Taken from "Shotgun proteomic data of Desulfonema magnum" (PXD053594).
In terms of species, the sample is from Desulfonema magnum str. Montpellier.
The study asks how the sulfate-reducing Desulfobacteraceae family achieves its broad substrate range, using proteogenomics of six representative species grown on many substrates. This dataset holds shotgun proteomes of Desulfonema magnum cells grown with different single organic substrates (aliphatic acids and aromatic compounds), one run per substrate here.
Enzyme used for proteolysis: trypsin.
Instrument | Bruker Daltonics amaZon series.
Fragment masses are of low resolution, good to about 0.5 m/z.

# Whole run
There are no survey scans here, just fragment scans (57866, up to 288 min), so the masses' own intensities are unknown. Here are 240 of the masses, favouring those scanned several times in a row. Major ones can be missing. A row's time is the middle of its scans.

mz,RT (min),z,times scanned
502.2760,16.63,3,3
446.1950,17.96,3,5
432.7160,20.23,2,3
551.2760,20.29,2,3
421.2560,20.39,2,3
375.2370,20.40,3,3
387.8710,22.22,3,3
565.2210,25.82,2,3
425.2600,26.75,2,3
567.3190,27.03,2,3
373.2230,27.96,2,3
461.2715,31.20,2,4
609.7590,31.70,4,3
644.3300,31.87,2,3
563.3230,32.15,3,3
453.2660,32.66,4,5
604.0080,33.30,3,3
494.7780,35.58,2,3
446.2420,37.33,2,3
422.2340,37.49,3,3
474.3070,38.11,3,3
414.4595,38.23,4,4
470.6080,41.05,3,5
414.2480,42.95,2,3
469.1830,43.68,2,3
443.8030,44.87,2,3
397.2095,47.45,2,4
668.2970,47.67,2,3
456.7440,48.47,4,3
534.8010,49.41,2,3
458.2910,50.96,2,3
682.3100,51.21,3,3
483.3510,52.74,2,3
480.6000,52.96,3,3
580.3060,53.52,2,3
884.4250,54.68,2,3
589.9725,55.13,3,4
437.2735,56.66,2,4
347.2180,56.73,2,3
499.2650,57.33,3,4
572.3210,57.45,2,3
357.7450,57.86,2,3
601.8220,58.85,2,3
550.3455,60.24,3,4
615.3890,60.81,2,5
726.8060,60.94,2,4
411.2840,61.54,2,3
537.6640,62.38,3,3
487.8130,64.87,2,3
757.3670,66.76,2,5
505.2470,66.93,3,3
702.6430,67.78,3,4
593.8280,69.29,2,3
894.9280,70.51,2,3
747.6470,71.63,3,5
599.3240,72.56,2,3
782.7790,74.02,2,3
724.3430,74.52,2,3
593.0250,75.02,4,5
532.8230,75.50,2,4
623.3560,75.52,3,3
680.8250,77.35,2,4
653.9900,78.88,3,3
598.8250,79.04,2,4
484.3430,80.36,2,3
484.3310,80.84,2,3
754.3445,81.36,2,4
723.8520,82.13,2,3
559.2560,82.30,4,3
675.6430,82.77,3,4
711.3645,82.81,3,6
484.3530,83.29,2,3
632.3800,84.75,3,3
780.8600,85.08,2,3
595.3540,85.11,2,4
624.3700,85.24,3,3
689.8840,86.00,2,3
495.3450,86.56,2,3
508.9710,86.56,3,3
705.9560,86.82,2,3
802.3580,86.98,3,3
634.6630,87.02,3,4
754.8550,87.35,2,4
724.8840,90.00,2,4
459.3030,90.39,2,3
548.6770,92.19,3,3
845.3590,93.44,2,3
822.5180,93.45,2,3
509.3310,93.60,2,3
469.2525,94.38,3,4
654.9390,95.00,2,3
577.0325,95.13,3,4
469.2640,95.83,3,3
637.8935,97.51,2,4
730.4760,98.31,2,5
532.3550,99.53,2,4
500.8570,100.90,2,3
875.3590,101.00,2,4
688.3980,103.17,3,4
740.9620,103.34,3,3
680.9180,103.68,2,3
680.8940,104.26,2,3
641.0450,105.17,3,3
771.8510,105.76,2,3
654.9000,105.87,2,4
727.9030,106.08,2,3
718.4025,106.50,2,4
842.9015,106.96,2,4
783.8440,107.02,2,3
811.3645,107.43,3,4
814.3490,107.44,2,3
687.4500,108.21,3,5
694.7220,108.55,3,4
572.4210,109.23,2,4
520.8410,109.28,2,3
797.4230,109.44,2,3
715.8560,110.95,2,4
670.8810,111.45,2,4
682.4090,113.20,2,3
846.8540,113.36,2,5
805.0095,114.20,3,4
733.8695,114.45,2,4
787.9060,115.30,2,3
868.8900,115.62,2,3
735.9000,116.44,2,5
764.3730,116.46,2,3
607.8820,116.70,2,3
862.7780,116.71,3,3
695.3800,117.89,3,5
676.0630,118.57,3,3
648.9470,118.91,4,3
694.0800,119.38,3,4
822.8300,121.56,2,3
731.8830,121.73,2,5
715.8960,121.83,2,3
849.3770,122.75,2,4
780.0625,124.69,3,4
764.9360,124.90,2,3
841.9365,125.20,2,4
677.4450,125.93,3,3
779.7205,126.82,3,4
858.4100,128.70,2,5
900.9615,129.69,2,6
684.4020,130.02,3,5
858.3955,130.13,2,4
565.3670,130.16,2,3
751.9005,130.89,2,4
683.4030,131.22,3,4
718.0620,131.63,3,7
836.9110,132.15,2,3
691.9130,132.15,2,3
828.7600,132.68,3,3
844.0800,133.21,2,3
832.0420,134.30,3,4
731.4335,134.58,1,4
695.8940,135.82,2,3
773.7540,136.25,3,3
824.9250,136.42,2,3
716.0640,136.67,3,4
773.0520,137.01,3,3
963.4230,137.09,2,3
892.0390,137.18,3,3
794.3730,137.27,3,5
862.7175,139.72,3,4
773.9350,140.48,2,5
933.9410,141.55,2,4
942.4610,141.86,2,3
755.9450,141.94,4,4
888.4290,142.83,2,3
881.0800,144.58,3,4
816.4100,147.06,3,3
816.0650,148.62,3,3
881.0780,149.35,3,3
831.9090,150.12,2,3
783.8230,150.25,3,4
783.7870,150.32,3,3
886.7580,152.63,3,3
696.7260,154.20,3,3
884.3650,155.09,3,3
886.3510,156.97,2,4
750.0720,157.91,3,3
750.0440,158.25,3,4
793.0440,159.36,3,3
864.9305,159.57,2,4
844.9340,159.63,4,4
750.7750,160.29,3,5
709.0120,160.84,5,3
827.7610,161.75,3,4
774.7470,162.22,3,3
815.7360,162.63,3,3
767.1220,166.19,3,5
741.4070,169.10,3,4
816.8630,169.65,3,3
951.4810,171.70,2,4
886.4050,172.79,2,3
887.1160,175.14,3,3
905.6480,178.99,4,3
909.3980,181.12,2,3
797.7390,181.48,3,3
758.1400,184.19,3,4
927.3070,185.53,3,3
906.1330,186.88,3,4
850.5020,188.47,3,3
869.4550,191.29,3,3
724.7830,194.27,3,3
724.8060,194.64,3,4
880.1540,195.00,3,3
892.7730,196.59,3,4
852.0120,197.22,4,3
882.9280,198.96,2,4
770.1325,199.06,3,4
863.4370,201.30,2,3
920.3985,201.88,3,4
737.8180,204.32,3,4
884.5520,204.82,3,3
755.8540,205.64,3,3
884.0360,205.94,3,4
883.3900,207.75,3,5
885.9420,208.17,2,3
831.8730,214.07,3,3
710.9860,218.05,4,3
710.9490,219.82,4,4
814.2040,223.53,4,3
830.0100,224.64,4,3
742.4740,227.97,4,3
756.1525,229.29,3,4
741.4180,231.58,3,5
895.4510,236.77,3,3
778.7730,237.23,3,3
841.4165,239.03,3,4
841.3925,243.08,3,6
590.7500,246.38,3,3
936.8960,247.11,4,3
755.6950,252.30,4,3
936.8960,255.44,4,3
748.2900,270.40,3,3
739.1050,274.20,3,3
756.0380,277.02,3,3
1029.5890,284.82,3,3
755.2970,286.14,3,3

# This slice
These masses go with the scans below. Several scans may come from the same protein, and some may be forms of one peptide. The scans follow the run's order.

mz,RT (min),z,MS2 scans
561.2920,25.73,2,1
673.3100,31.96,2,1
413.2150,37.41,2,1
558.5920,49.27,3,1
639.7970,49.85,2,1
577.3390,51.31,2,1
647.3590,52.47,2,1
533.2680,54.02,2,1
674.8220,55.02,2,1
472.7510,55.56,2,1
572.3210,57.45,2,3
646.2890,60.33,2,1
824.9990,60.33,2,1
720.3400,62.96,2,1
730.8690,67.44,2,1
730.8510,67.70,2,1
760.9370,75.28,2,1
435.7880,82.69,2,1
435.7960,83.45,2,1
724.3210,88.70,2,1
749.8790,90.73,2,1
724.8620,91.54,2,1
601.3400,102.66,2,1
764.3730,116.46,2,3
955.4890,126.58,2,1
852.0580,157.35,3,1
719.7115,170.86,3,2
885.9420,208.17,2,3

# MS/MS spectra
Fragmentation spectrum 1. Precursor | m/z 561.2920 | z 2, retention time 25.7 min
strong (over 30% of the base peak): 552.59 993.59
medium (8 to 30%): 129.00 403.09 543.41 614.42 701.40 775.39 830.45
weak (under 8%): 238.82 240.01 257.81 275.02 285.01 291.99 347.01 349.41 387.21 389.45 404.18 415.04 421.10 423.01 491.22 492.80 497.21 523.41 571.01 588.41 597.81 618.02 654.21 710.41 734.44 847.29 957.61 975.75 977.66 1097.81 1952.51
Explained peaks: 614.42 y5 | 701.40 y6 +S | 830.45 y7 +E | 993.59 y8 +Y | 497.21 y8(2+) | 291.99 b2 +KY | 421.10 b3 +E | 734.44 b6 +SPE | 847.29 b7 +I | 129.00 y1-H2O | 403.09 b3-H2O | 491.22 b4-NH3 | 588.41 b5-NH3 | 957.61 b8-H2O | 552.59 parent-H2O(2+)
Peptide: KYESPEIQK
Confidence: very high
Protein: Chaperone protein DnaK (dnaK, A0A975BRW0)

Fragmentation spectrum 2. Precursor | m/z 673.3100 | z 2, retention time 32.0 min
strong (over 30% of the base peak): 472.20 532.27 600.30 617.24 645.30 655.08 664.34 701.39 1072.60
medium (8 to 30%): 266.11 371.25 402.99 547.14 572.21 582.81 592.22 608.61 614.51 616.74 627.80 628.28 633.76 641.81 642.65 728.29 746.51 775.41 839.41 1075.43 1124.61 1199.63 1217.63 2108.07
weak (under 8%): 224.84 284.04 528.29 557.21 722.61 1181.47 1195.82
Explained peaks: 284.04 y2 +HK | 371.25 y3 +S | 472.20 y4 +T | 600.30 y5 +Q | 701.39 y6 +T | 1072.60 y9 +EEL | 617.24 y10(2+) +C(+57.02) | 532.27 b4 | 645.30 b5 +L | 746.51 b6 +T | 1199.63 b10 | 266.11 y2-H2O | 628.28 b5-NH3 | 728.29 b6-H2O | 1181.47 b10-H2O | 664.34 parent-H2O(2+)
Peptide: LC(+57.02)EELTQTSHK
Confidence: very high
Protein: Chaperone protein DnaK (dnaK, A0A975BRW0)

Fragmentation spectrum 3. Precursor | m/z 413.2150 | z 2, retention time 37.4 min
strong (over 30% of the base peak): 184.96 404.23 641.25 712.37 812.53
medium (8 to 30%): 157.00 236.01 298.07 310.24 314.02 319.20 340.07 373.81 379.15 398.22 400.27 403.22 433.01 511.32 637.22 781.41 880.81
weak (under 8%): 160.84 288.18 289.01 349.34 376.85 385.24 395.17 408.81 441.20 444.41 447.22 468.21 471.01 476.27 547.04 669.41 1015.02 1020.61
Explained peaks: 310.24 y2 +YK | 441.20 y3 +M | 641.25 y5 +EA | 712.37 y6 +A | 184.96 b2 +LA | 314.02 b3 +E | 385.24 b4 +A | 157.00 a2 | 404.23 parent-H2O(2+)
Peptide: LAEAMYK
Confidence: moderate
Protein: Chaperone protein DnaK (dnaK, A0A975BRW0), if the peptide is right

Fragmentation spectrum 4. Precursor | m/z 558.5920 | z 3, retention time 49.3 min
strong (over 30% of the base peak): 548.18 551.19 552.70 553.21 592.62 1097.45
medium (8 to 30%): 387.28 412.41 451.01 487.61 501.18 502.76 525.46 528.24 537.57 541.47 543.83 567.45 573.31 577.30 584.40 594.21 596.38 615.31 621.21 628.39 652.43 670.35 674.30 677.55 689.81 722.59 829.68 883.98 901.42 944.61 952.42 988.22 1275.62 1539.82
Explained peaks: 674.30 y6 | 501.18 b11(2+) | 592.62 b13-H2O(2+) | 387.28 b8(2+) or y7(2+) | 451.01 b10(2+) or y9(2+) | 551.19 y11(2+) or b12(2+) | 573.31 y5 or b6 | 901.42 b10 or y9 | 552.70 parent-H2O(3+)
Peptide: NLGAC(+57.02)GEAGAVTTNNPK
Confidence: high
Protein: DegT/DnrJ/EryC1/StrS aminotransferase domain-containing protein (dnm_060660, A0A975BQX5)

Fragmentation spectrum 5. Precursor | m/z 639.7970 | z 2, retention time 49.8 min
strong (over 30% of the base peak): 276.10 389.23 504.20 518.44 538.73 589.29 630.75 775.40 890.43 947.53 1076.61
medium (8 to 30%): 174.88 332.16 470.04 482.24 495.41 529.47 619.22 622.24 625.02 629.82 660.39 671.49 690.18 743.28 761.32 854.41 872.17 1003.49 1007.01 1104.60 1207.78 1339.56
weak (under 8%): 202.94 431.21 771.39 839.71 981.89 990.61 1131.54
Explained peaks: 276.10 y2 +TR | 518.44 y4 +EI | 589.29 y5 +A | 660.39 y6 +A | 775.40 y7 +D | 890.43 y8 +D | 947.53 y9 +G | 1076.61 y10 +E | 538.73 y10(2+) | 1207.78 y11 +M | 202.94 b2 +AM | 332.16 b3 +E | 504.20 b5 +GD | 619.22 b6 +D | 690.18 b7 +A | 761.32 b8 +A | 1003.49 b10 +EI | 1104.60 b11 +T | 743.28 b8-H2O | 174.88 y1 or a2 | 389.23 y3 or b4 | 630.75 parent-H2O(2+)
Peptide: AMEGDDAAEITR
Confidence: very high
Protein: Chaperone protein DnaK (dnaK, A0A975BRW0)

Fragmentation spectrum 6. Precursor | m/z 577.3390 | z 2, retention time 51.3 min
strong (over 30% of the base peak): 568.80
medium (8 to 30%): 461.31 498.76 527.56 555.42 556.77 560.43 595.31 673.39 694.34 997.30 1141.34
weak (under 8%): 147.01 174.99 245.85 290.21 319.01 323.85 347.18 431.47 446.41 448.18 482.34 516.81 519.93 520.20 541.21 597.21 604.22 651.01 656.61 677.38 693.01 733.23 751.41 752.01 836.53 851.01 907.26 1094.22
Explained peaks: nothing assigned
Peptide: no reliable match

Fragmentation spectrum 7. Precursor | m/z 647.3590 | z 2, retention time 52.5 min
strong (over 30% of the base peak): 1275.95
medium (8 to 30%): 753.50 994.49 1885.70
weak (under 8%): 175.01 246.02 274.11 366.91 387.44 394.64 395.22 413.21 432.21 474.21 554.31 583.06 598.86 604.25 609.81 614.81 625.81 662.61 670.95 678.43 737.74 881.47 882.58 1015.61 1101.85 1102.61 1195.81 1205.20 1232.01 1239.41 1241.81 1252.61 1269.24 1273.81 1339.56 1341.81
Explained peaks: 753.50 y6 | 881.47 y7 +Q | 994.49 y8 +I | 583.06 y10(2+) +GI | 678.43 b6 | 395.22 b4-H2O | 882.58 y7 13C
Peptide: EGIIQHTQIVR
Confidence: very high
Protein: Thiol peroxidase (tpx, A0A975GLF5)

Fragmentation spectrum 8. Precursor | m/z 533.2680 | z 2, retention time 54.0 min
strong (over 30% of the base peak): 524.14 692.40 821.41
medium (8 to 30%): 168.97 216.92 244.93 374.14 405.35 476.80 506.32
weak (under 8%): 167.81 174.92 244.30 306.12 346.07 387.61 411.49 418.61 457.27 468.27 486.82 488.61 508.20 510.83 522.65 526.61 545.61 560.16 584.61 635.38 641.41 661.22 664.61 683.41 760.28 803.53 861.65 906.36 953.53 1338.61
Explained peaks: 174.92 y1 +R | 306.12 y2 +M | 405.35 y3 +V | 506.32 y4 +T | 635.38 y5 +E | 692.40 y6 +G | 821.41 y7 +E | 411.49 y7(2+) | 476.80 y8(2+) +M | 244.93 b2 +IM | 374.14 b3 +E | 560.16 b5 +GE | 661.22 b6 +T | 760.28 b7 +V | 803.53 y7-H2O | 216.92 a2 | 346.07 a3 | 524.14 parent-H2O(2+)
Peptide: IMEGETVMR
Confidence: very high
Protein: Cyclic nucleotide-binding domain-containing protein (dnm_094140, A0A975GTT1)

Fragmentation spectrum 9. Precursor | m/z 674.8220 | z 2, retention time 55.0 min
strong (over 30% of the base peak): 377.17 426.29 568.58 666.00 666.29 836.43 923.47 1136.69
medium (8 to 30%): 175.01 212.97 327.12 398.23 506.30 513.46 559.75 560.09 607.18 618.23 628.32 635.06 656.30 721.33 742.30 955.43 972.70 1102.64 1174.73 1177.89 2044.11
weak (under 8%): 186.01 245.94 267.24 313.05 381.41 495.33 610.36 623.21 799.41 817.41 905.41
Explained peaks: 175.01 y1 +R | 245.94 y2 +A | 377.17 y3 +M | 506.30 y4 +E | 607.18 y5 +T | 721.33 y6 +N | 836.43 y7 +D | 923.47 y8 +S | 1136.69 y10 +NV | 568.58 y10(2+) | 618.23 y11(2+) +V | 212.97 b2 +IV | 327.12 b3 +N | 426.29 b4 +V | 513.46 b5 +S | 628.32 b6 +D | 742.30 b7 +N | 972.70 b9 +TE | 1174.73 b11 +MA | 905.41 y8-H2O | 559.75 y10-H2O(2+) | 495.33 b5-H2O | 610.36 b6-H2O | 955.43 b9-NH3 | 398.23 a4 | 666.00 parent-H2O(2+)
Peptide: IVNVSDNTEMAR
Confidence: very high
Protein: Stress response protein TerD family protein (dnm_090460, A0A975GU95)

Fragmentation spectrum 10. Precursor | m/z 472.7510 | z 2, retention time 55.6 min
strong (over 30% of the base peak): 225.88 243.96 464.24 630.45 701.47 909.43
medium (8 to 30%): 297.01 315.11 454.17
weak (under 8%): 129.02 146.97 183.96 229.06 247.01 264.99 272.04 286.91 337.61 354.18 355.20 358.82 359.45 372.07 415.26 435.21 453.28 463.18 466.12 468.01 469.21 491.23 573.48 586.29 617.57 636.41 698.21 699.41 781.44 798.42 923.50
Explained peaks: 146.97 y1 +K | 359.45 y3 +LV | 573.48 y5 +VD | 630.45 y6 +G | 701.47 y7 +A | 415.26 y8(2+) +Q | 243.96 b2 +DQ | 315.11 b3 +A | 372.07 b4 +G | 586.29 b6 +VD | 699.41 b7 +L | 798.42 b8 +V | 297.01 b3-H2O | 354.18 b4-H2O | 355.20 b4-NH3 | 453.28 b5-H2O | 454.17 b5-NH3 | 781.44 b8-NH3 | 464.24 parent-H2O(2+)
Peptide: DQAGVDLVK
Confidence: very high
Protein: Electron transfer flavoprotein subunit alpha (BamP, A0A975BSN3)

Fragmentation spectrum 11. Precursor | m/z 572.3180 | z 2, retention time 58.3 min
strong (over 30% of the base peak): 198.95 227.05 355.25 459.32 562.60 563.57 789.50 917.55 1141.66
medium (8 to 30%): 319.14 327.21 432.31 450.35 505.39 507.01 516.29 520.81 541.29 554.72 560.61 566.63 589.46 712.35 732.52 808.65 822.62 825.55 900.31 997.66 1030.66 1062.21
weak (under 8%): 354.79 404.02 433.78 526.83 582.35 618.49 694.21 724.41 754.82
Explained peaks: 319.14 y3 +GDK | 432.31 y4 +L | 618.49 y6 +SV | 732.52 y7 +N | 789.50 y8 +G | 917.55 y9 +Q | 459.32 y9(2+) | 1030.66 y10 +I | 227.05 b2 +LI | 355.25 b3 +Q | 712.35 b7 | 825.55 b8 +L | 997.66 b10 +GD | 450.35 y9-H2O(2+) | 507.01 y10-H2O(2+) | 327.21 a3 | 563.57 parent-H2O(2+)
Peptide: LIQGNSVLGDK
Confidence: very high
Protein: Cyclic nucleotide-binding domain-containing protein (dnm_094140, A0A975GTT1)

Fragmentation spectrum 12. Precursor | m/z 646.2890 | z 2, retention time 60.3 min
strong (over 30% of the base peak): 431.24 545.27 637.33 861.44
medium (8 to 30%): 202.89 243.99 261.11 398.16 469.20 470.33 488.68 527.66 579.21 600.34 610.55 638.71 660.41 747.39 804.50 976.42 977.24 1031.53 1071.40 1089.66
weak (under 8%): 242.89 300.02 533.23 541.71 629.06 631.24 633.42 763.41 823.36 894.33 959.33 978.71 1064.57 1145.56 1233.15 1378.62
Explained peaks: 261.11 y2 +NK | 398.16 y3 +H | 469.20 y4 +A | 600.34 y5 +M | 747.39 y6 +F | 804.50 y7 +G | 861.44 y8 +G | 976.42 y9 +D | 488.68 y9(2+) | 1089.66 y10 +I | 202.89 b2 +AM | 431.24 b4 +ID | 545.27 b6 +GG | 823.36 b8 +FM | 894.33 b9 +A | 1031.53 b10 +H | 1145.56 b11 +N | 959.33 y9-NH3 | 1071.40 y10-H2O | 637.33 parent-H2O(2+) | 977.24 y9 13C
Peptide: AMIDGGFMAHNK
Confidence: very high
Protein: Electron transfer flavoprotein subunit alpha (BamP, A0A975BSN3)

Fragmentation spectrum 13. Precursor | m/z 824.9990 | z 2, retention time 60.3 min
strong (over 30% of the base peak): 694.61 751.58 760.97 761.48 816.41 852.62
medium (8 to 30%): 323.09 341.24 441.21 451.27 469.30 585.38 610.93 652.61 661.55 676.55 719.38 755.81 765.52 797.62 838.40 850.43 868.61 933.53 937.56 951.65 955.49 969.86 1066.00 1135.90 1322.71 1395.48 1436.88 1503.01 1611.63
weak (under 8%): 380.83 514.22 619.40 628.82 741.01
Explained peaks: 469.30 y4 | 694.61 y6 +PK | 765.52 y7 +A | 852.62 y8 +S | 951.65 y9 +V | 1135.90 y11 +AI | 661.55 y13(2+) +GE | 1436.88 y14 +D | 719.38 y14(2+) | 514.22 b5 | 585.38 b6 +A | 797.62 b8 +IV | 955.49 b10 +SA | 1503.01 b15 | 451.27 y4-H2O | 676.55 y6-H2O | 933.53 y9-H2O | 652.61 y13-H2O(2+) | 937.56 b10-H2O | 816.41 parent-H2O(2+)
Peptide: VLDGEAIVSAPKPPKK
Confidence: very high
Protein: Dehydratase domain-containing protein, MaoC-like (dnm_047770, A0A975BNJ6)

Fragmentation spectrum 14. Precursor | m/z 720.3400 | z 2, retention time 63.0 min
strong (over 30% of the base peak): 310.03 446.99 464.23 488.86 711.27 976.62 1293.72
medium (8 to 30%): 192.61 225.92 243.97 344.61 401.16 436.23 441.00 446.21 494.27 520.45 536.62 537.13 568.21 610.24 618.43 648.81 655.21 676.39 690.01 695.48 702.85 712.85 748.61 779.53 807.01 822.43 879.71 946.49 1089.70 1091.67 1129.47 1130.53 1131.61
Explained peaks: 310.03 y2 +YK | 494.27 y4 +AL | 822.43 y7 +QEA | 879.71 y8 +G | 976.62 y9 +P | 488.86 y9(2+) | 610.24 y11(2+) +EN | 464.23 b4 | 618.43 b6 +PG | 946.49 b9 +QEA | 1293.72 b12 +ALY | 676.39 y6-H2O | 446.21 b4-H2O | 436.23 a4 | 711.27 parent-H2O(2+)
Peptide: YGENPGQEAALYK
Confidence: very high
Protein: Bifunctional purine biosynthesis protein dimain-containing protein (dnm_008580, A0A975GKT1)

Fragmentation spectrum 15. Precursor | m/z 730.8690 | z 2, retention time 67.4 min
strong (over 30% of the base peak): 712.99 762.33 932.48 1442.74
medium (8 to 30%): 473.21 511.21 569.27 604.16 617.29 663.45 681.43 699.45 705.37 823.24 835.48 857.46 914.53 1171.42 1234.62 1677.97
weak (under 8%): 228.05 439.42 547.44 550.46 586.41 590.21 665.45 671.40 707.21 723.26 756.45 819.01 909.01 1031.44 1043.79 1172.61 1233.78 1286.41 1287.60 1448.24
Explained peaks: 547.44 y4 | 604.16 y5 +G | 705.37 y6 +T | 762.33 y7 +G | 932.48 y9 +GI | 1031.44 y10 +V | 1233.78 y12 +TT | 617.29 y12(2+) | 228.05 b2 +NL | 586.41 b6 | 699.45 b7 +I | 756.45 b8 +G | 857.46 b9 +T | 914.53 b10 +G | 1171.42 b12 +EQ | 511.21 b5-H2O | 569.27 b6-NH3 | 681.43 b7-H2O | 671.40 a7 | 1172.61 b12 13C
Peptide: NLTTVGIGTGEQDR
Confidence: very high
Protein: Bifunctional purine biosynthesis protein dimain-containing protein (dnm_008580, A0A975GKT1)

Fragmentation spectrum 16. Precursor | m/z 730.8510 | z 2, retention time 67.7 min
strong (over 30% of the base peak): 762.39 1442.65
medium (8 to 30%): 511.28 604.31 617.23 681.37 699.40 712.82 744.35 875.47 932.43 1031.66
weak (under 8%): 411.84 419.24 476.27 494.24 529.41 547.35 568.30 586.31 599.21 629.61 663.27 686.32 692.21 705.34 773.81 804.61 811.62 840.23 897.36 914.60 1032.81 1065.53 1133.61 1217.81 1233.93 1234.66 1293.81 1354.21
Same precursor as scan 15 and at about the same time. The peaks in common include scan 15's b7, y4, y5, y6, y7, y9, y10 and y12(2+).
Explained peaks: 547.35 y4 | 604.31 y5 +G | 705.34 y6 +T | 762.39 y7 +G | 875.47 y8 +I | 932.43 y9 +G | 1031.66 y10 +V | 617.23 y12(2+) +TT | 699.40 b7 | 744.35 y7-H2O | 511.28 b5-H2O | 568.30 b6-H2O | 681.37 b7-H2O | 1032.81 y10 13C
Peptide: NLTTVGIGTGEQDR
Confidence: very high
Protein: Bifunctional purine biosynthesis protein dimain-containing protein (dnm_008580, A0A975GKT1)

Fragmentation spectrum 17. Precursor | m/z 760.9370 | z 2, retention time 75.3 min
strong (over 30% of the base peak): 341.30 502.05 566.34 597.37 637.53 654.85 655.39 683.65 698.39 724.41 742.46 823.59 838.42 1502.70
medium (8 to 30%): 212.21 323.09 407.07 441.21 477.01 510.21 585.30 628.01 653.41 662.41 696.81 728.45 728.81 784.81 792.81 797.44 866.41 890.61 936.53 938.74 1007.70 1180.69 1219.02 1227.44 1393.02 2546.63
Compared with scan 13, this peptide measures about 128.12 Da lighter. Recurring here: that scan's b6 and b8. Moved by the same mass: that scan's y4 to 341.30 (y3 here), y6 to 566.34 (y5 here), y7 to 637.53 (y6 here), y8 to 724.41 (y7 here), y9 to 823.59 (y8 here).
Explained peaks: 341.30 y3 +PPK | 566.34 y5 +PK | 637.53 y6 +A | 724.41 y7 +S | 823.59 y8 +V | 936.53 y9 +I | 1007.70 y10 +A | 597.37 y12(2+) +GE | 654.85 y13(2+) +D | 585.30 b6 | 698.39 b7 +I | 797.44 b8 +V | 1180.69 b12 | 323.09 y3-H2O | 866.41 b9-H2O
Peptide: VLDGEAIVSAPKPPK
Confidence: very high
Protein: Dehydratase domain-containing protein, MaoC-like (dnm_047770, A0A975BNJ6)

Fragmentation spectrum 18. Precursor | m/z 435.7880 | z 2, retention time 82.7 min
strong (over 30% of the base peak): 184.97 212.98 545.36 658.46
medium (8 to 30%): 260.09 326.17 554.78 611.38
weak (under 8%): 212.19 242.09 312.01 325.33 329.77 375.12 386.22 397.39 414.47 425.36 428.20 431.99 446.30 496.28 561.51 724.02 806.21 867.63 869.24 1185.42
Explained peaks: 260.09 y2 +IK | 375.12 y3 +D | 446.30 y4 +A | 545.36 y5 +V | 658.46 y6 +I | 329.77 y6(2+) | 386.22 y7(2+) +L | 212.98 b2 +VL | 326.17 b3 +I | 425.36 b4 +V | 496.28 b5 +A | 611.38 b6 +D | 242.09 y2-H2O | 428.20 y4-H2O | 184.97 a2
Peptide: VLIVADIK
Confidence: very high
Protein: Electron transfer flavoprotein subunit alpha (BamP, A0A975BSN3)

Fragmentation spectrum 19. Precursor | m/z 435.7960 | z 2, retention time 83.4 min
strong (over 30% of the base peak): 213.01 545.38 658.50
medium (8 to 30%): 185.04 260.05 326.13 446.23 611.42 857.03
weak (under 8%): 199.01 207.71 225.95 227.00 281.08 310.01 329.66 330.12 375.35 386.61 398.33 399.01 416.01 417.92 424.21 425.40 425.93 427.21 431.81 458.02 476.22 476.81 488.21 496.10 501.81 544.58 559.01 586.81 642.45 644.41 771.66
Same precursor as scan 18. Recurring here: that scan's b3, b6, y2, y3, y4, y5, y6 and y6(2+).
Explained peaks: 260.05 y2 +IK | 375.35 y3 +D | 446.23 y4 +A | 545.38 y5 +V | 658.50 y6 +I | 329.66 y6(2+) | 771.66 y7 +L | 213.01 b2 +VL | 326.13 b3 +I | 611.42 b6 +VAD | 185.04 a2
Peptide: VLIVADIK
Confidence: very high
Protein: Electron transfer flavoprotein subunit alpha (BamP, A0A975BSN3)

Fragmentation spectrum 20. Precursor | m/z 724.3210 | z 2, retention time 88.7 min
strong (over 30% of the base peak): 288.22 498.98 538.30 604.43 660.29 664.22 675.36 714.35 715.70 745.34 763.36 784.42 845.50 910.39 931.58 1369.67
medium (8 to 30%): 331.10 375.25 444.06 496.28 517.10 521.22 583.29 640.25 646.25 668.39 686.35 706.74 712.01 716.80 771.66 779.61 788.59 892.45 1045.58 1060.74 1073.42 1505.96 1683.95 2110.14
Explained peaks: 375.25 y3 +NNK | 538.30 y4 +Y | 784.42 y6 +VF | 931.58 y7 +F | 660.29 y11(2+) | 331.10 b4 | 517.10 b6 +AD | 664.22 b7 +F | 763.36 b8 +V | 910.39 b9 +F | 1073.42 b10 +Y | 521.22 y4-NH3 | 668.39 y5-NH3 | 646.25 b7-H2O | 745.34 b8-H2O | 892.45 b9-H2O | 1045.58 a10 | 715.70 parent-H2O(2+)
Peptide: AGSDADFVFYNNK
Confidence: very high
Protein: TerD domain-containing protein (dnm_090450, A0A975GTG2)

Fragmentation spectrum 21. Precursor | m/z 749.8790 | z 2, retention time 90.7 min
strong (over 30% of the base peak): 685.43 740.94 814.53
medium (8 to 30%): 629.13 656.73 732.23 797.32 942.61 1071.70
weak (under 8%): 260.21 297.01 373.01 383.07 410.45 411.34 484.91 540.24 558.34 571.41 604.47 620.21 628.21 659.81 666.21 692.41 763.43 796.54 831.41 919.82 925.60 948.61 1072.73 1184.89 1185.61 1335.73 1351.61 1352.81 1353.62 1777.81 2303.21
Explained peaks: 260.21 y2 +LK | 814.53 y7 | 942.61 y8 +Q | 1071.70 y9 +E | 1184.89 y10 +L | 571.41 y5-NH3 | 925.60 y8-NH3 | 410.45 b4-H2O | 411.34 b4-NH3 | 540.24 b5-NH3 | 797.32 b7-NH3 | 1335.73 b12-NH3 | 685.43 y6 or b6 | 740.94 parent-H2O(2+) | 1072.73 y9 13C
Peptide: QDALEQEPQSLLK
Confidence: very high
Protein: Amphi-Trp domain-containing protein (dnm_097330, A0A975GTZ9)

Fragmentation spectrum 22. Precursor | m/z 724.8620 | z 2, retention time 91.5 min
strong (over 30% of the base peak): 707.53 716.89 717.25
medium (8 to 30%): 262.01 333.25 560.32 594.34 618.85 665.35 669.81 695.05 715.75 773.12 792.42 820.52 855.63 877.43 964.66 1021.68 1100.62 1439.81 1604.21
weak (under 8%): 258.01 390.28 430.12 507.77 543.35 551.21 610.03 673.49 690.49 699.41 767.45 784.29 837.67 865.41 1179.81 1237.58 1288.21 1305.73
Explained peaks: 262.01 y2 +SR | 333.25 y3 +A | 390.28 y4 +G | 594.34 y6 +GF | 665.35 y7 +A | 1021.68 y10 +DLQ | 543.35 b5 | 784.29 b7 +LQ | 855.63 b8 +A | 767.45 b7-NH3 | 715.75 parent-H2O(2+)
Peptide: ELANDLQAGFGASR
Confidence: very high
Protein: Electron transfer flavoprotein subunit alpha (BamP, A0A975BSN3)

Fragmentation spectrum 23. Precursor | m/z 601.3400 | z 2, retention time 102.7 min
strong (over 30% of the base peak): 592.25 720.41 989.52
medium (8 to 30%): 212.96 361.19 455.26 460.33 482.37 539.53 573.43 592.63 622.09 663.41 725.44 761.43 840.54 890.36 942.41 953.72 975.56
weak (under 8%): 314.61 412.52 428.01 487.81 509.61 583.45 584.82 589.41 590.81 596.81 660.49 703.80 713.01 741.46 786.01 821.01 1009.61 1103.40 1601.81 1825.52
Explained peaks: 663.41 y5 | 720.41 y6 +G | 890.36 y8 +GL | 989.52 y9 +V | 482.37 b5 | 539.53 b6 +G | 725.44 b7 +W | 840.54 b8 +D | 460.33 y4-NH3 | 592.25 parent-H2O(2+)
Peptide: VLVGLGWDTNK
Confidence: very high
Protein: TerD domain-containing protein (dnm_090450, A0A975GTG2)

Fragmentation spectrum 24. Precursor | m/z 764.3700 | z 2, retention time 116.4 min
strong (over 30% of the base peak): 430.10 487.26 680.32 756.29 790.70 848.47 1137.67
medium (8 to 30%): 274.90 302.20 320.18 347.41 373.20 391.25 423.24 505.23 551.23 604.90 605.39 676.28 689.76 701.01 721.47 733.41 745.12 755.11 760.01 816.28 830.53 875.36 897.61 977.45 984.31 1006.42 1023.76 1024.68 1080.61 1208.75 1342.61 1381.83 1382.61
Explained peaks: 423.24 y3 +FEK | 551.23 y4 +Q | 680.32 y5 +E | 1023.76 y8 +PFV | 1080.61 y9 +G | 1137.67 y10 +G | 1208.75 y11 +A | 604.90 y11(2+) | 320.18 b3 +TAF | 391.25 b4 +A | 505.23 b6 +GG | 848.47 b9 +PFV | 977.45 b10 +E | 1381.83 b13 +QFE | 302.20 b3-H2O | 373.20 b4-H2O | 430.10 b5-H2O | 487.26 b6-H2O | 830.53 b9-H2O | 756.29 parent-NH3(2+)
Peptide: TAFAGGPFVEQFEK
Confidence: very high
Protein: DegT/DnrJ/EryC1/StrS aminotransferase domain-containing protein (dnm_060660, A0A975BQX5)

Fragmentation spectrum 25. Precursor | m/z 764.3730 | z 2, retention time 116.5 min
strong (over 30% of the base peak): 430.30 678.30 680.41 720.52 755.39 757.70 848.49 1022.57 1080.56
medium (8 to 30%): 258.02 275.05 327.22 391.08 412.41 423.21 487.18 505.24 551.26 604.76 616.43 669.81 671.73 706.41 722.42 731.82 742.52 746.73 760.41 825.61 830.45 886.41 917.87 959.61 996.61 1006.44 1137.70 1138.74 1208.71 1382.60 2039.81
Same precursor as scan 24 and at about the same time. Recurring here: scan 24's b9, y3, y4, y5, y9, y10, y11 and y11(2+).
Explained peaks: 423.21 y3 +FEK | 551.26 y4 +Q | 680.41 y5 +E | 1080.56 y9 | 1137.70 y10 +G | 1208.71 y11 +A | 604.76 y11(2+) | 678.30 y12(2+) +F | 391.08 b4 | 505.24 b6 +GG | 848.49 b9 +PFV | 1006.44 y8-NH3 | 430.30 b5-H2O | 487.18 b6-H2O | 830.45 b9-H2O | 959.61 b10-H2O | 755.39 parent-H2O(2+) | 1138.74 y10 13C
Peptide: TAFAGGPFVEQFEK
Confidence: very high
Protein: DegT/DnrJ/EryC1/StrS aminotransferase domain-containing protein (dnm_060660, A0A975BQX5)

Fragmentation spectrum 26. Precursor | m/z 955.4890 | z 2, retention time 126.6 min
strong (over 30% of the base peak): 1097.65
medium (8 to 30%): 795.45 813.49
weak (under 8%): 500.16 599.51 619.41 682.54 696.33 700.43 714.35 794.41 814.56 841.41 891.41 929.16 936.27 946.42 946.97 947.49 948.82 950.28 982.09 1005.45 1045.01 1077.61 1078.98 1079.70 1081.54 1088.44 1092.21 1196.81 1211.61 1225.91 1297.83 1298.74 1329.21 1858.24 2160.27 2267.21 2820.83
Explained peaks: 1097.65 y9 | 1297.83 y11 +TV | 813.49 b8 | 795.45 b8-H2O | 946.42 parent-H2O(2+) | 814.56 b8 13C | 1298.74 y11 13C
Peptide: ITDAVITVPAYFNDSQR
Confidence: high
Protein: Chaperone protein DnaK (dnaK, A0A975BRW0)

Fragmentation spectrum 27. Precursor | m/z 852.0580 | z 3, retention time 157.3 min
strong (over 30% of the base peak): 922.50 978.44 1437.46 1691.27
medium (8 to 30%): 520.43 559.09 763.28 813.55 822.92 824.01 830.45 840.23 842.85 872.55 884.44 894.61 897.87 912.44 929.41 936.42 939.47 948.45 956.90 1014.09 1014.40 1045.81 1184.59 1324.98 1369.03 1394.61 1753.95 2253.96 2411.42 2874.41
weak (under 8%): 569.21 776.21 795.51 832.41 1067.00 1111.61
Explained peaks: 830.45 y16(2+) | 1111.61 b10 | 1437.46 b13 +VNL | 897.87 b16(2+) +PFI | 948.45 b17(2+) +T | 2253.96 b21 | 978.44 b9-H2O | 832.41 b15-H2O(2+) | 939.47 b17-H2O(2+)
Peptide: MELSSSMETDVNLPFITADATGPK
Confidence: high
Protein: Chaperone protein DnaK (dnaK, A0A975BRW0)

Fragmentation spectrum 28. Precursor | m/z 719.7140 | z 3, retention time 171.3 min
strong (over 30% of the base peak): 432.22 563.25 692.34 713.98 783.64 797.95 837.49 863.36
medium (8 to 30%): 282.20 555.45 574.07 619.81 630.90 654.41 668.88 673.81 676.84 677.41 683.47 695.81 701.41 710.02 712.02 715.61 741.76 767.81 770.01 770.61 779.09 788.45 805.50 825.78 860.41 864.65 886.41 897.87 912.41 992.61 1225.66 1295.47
Explained peaks: 432.22 y3 +PC(+57.02)R | 563.25 y4 +M | 282.20 y4(2+) | 692.34 y5 +E | 805.50 y6 +L | 630.90 y10(2+) | 619.81 b12(2+) | 676.84 b13(2+) +N | 797.95 b15(2+) +LE | 863.36 b16(2+) +M | 912.41 b17(2+) +P | 788.45 y6-NH3 | 713.98 parent-H2O(3+)
Peptide: AKLEALVGDLLDNLEMPC(+57.02)R
Confidence: high
Protein: Chaperone protein DnaK (dnaK, A0A975BRW0)

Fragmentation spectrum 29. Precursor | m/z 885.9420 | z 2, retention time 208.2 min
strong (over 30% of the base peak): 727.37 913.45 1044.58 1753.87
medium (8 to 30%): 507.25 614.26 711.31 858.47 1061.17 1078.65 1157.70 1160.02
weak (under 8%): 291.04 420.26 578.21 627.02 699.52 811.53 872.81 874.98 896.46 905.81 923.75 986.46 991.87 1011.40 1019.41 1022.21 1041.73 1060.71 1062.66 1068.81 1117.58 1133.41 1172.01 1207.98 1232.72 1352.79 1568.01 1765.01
Explained peaks: 420.26 y4 | 507.25 y5 +S | 711.31 y7 +GF | 858.47 y8 +F | 1044.58 y9 +W | 1157.70 y10 +I | 614.26 b6 | 727.37 b7 +I | 913.45 b8 +W | 1060.71 b9 +F | 1117.58 b10 +G | 627.02 y11-H2O(2+) | 896.46 b8-NH3 | 699.52 a7
Peptide: (-17.03)-QFGANLIWFGFSESGK
Confidence: very high
Protein: Electron transfer flavoprotein subunit alpha (BamP, A0A975BSN3)

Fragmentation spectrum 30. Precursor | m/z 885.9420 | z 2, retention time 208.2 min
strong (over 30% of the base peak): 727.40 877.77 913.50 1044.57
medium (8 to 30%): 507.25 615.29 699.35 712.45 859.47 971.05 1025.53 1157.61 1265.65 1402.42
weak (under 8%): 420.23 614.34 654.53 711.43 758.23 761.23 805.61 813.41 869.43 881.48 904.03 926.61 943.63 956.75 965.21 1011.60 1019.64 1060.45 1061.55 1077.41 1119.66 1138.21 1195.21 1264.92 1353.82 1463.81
Same precursor as scan 29 and at about the same time. Shared peaks include scan 29's b7, b8, b9, y4, y5, y7, y9 and y10.
Explained peaks: 420.23 y4 | 507.25 y5 +S | 654.53 y6 +F | 711.43 y7 +G | 1044.57 y9 +WF | 1157.61 y10 +I | 614.34 b6 | 727.40 b7 +I | 913.50 b8 +W | 1060.45 b9 +F | 1463.81 b13-NH3 | 699.35 a7 | 877.77 parent-NH3(2+) | 1061.55 b9 13C
Peptide: (-17.03)-QFGANLIWFGFSESGK
Confidence: high
Protein: Electron transfer flavoprotein subunit alpha (BamP, A0A975BSN3)

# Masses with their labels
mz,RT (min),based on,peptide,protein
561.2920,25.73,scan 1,KYESPEIQK,dnaK
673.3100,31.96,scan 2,LC(+57.02)EELTQTSHK,dnaK
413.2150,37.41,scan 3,LAEAMYK (uncertain),"dnaK, if the peptide is right"
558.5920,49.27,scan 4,NLGAC(+57.02)GEAGAVTTNNPK,DegT/DnrJ/EryC1/StrS aminotransferase domain-containing protein (A0A975BQX5)
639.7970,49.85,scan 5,AMEGDDAAEITR,dnaK
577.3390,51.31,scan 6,not assigned,-
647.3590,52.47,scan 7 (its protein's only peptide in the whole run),EGIIQHTQIVR,tpx (rests on one peptide)
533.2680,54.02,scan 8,IMEGETVMR,Cyclic nucleotide-binding domain-containing protein (A0A975GTT1)
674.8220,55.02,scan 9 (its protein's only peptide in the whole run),IVNVSDNTEMAR,Stress response protein TerD family protein (A0A975GU95) (rests on one peptide)
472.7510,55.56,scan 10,DQAGVDLVK,BamP
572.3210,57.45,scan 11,LIQGNSVLGDK,Cyclic nucleotide-binding domain-containing protein (A0A975GTT1)
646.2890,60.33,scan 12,AMIDGGFMAHNK,BamP
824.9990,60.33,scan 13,VLDGEAIVSAPKPPKK,"Dehydratase domain-containing protein, MaoC-like (A0A975BNJ6)"
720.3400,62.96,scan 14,YGENPGQEAALYK,Bifunctional purine biosynthesis protein dimain-containing protein (A0A975GKT1)
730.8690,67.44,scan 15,NLTTVGIGTGEQDR,Bifunctional purine biosynthesis protein dimain-containing protein (A0A975GKT1)
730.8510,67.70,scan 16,NLTTVGIGTGEQDR,Bifunctional purine biosynthesis protein dimain-containing protein (A0A975GKT1)
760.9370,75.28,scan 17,VLDGEAIVSAPKPPK,"Dehydratase domain-containing protein, MaoC-like (A0A975BNJ6)"
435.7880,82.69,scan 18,VLIVADIK,BamP
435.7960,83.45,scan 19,VLIVADIK,BamP
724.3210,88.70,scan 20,AGSDADFVFYNNK,TerD domain-containing protein (A0A975GTG2)
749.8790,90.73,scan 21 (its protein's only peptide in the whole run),QDALEQEPQSLLK,Amphi-Trp domain-containing protein (A0A975GTZ9) (rests on one peptide)
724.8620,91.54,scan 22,ELANDLQAGFGASR,BamP
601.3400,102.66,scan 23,VLVGLGWDTNK,TerD domain-containing protein (A0A975GTG2)
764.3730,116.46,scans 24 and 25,TAFAGGPFVEQFEK,DegT/DnrJ/EryC1/StrS aminotransferase domain-containing protein (A0A975BQX5)
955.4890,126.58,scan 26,ITDAVITVPAYFNDSQR,dnaK
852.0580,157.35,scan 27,MELSSSMETDVNLPFITADATGPK,dnaK
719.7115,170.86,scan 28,AKLEALVGDLLDNLEMPC(+57.02)R,dnaK
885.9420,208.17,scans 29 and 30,(-17.03)-QFGANLIWFGFSESGK,BamP

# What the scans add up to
- Scans 1, 2, 5, 26, 27 and 28: 6 peptides of Chaperone protein DnaK (dnaK, A0A975BRW0). These scans cover residues 62-70, 121-137, 252-275, 284-302 and 556-578 of its 630 residues. Scan 3 may belong here too.
- Scans 4, 24 and 25: 2 peptides of DegT/DnrJ/EryC1/StrS aminotransferase domain-containing protein (dnm_060660, A0A975BQX5). These scans cover residues 30-43 and 187-203 of its 366 residues.
- Scans 8 and 11: 2 peptides of Cyclic nucleotide-binding domain-containing protein (dnm_094140, A0A975GTT1). These scans cover residues 34-42 and 111-121 of its 147 residues.
- Scans 10, 12, 18, 19, 22, 29 and 30: 5 peptides of Electron transfer flavoprotein subunit alpha (BamP, A0A975BSN3). These scans cover residues 4-11, 83-98 and 211-245 of its 319 residues.
- Scans 13 and 17: 2 peptides of Dehydratase domain-containing protein, MaoC-like (dnm_047770, A0A975BNJ6). These scans cover residues 128-143 of its 143 residues.
- Scans 14, 15 and 16: 2 peptides of Bifunctional purine biosynthesis protein dimain-containing protein (dnm_008580, A0A975GKT1). These scans cover residues 53-65 and 292-305 of its 417 residues.
- Scans 20 and 23: 2 peptides of TerD domain-containing protein (dnm_090450, A0A975GTG2). These scans cover residues 23-33 and 55-67 of its 193 residues.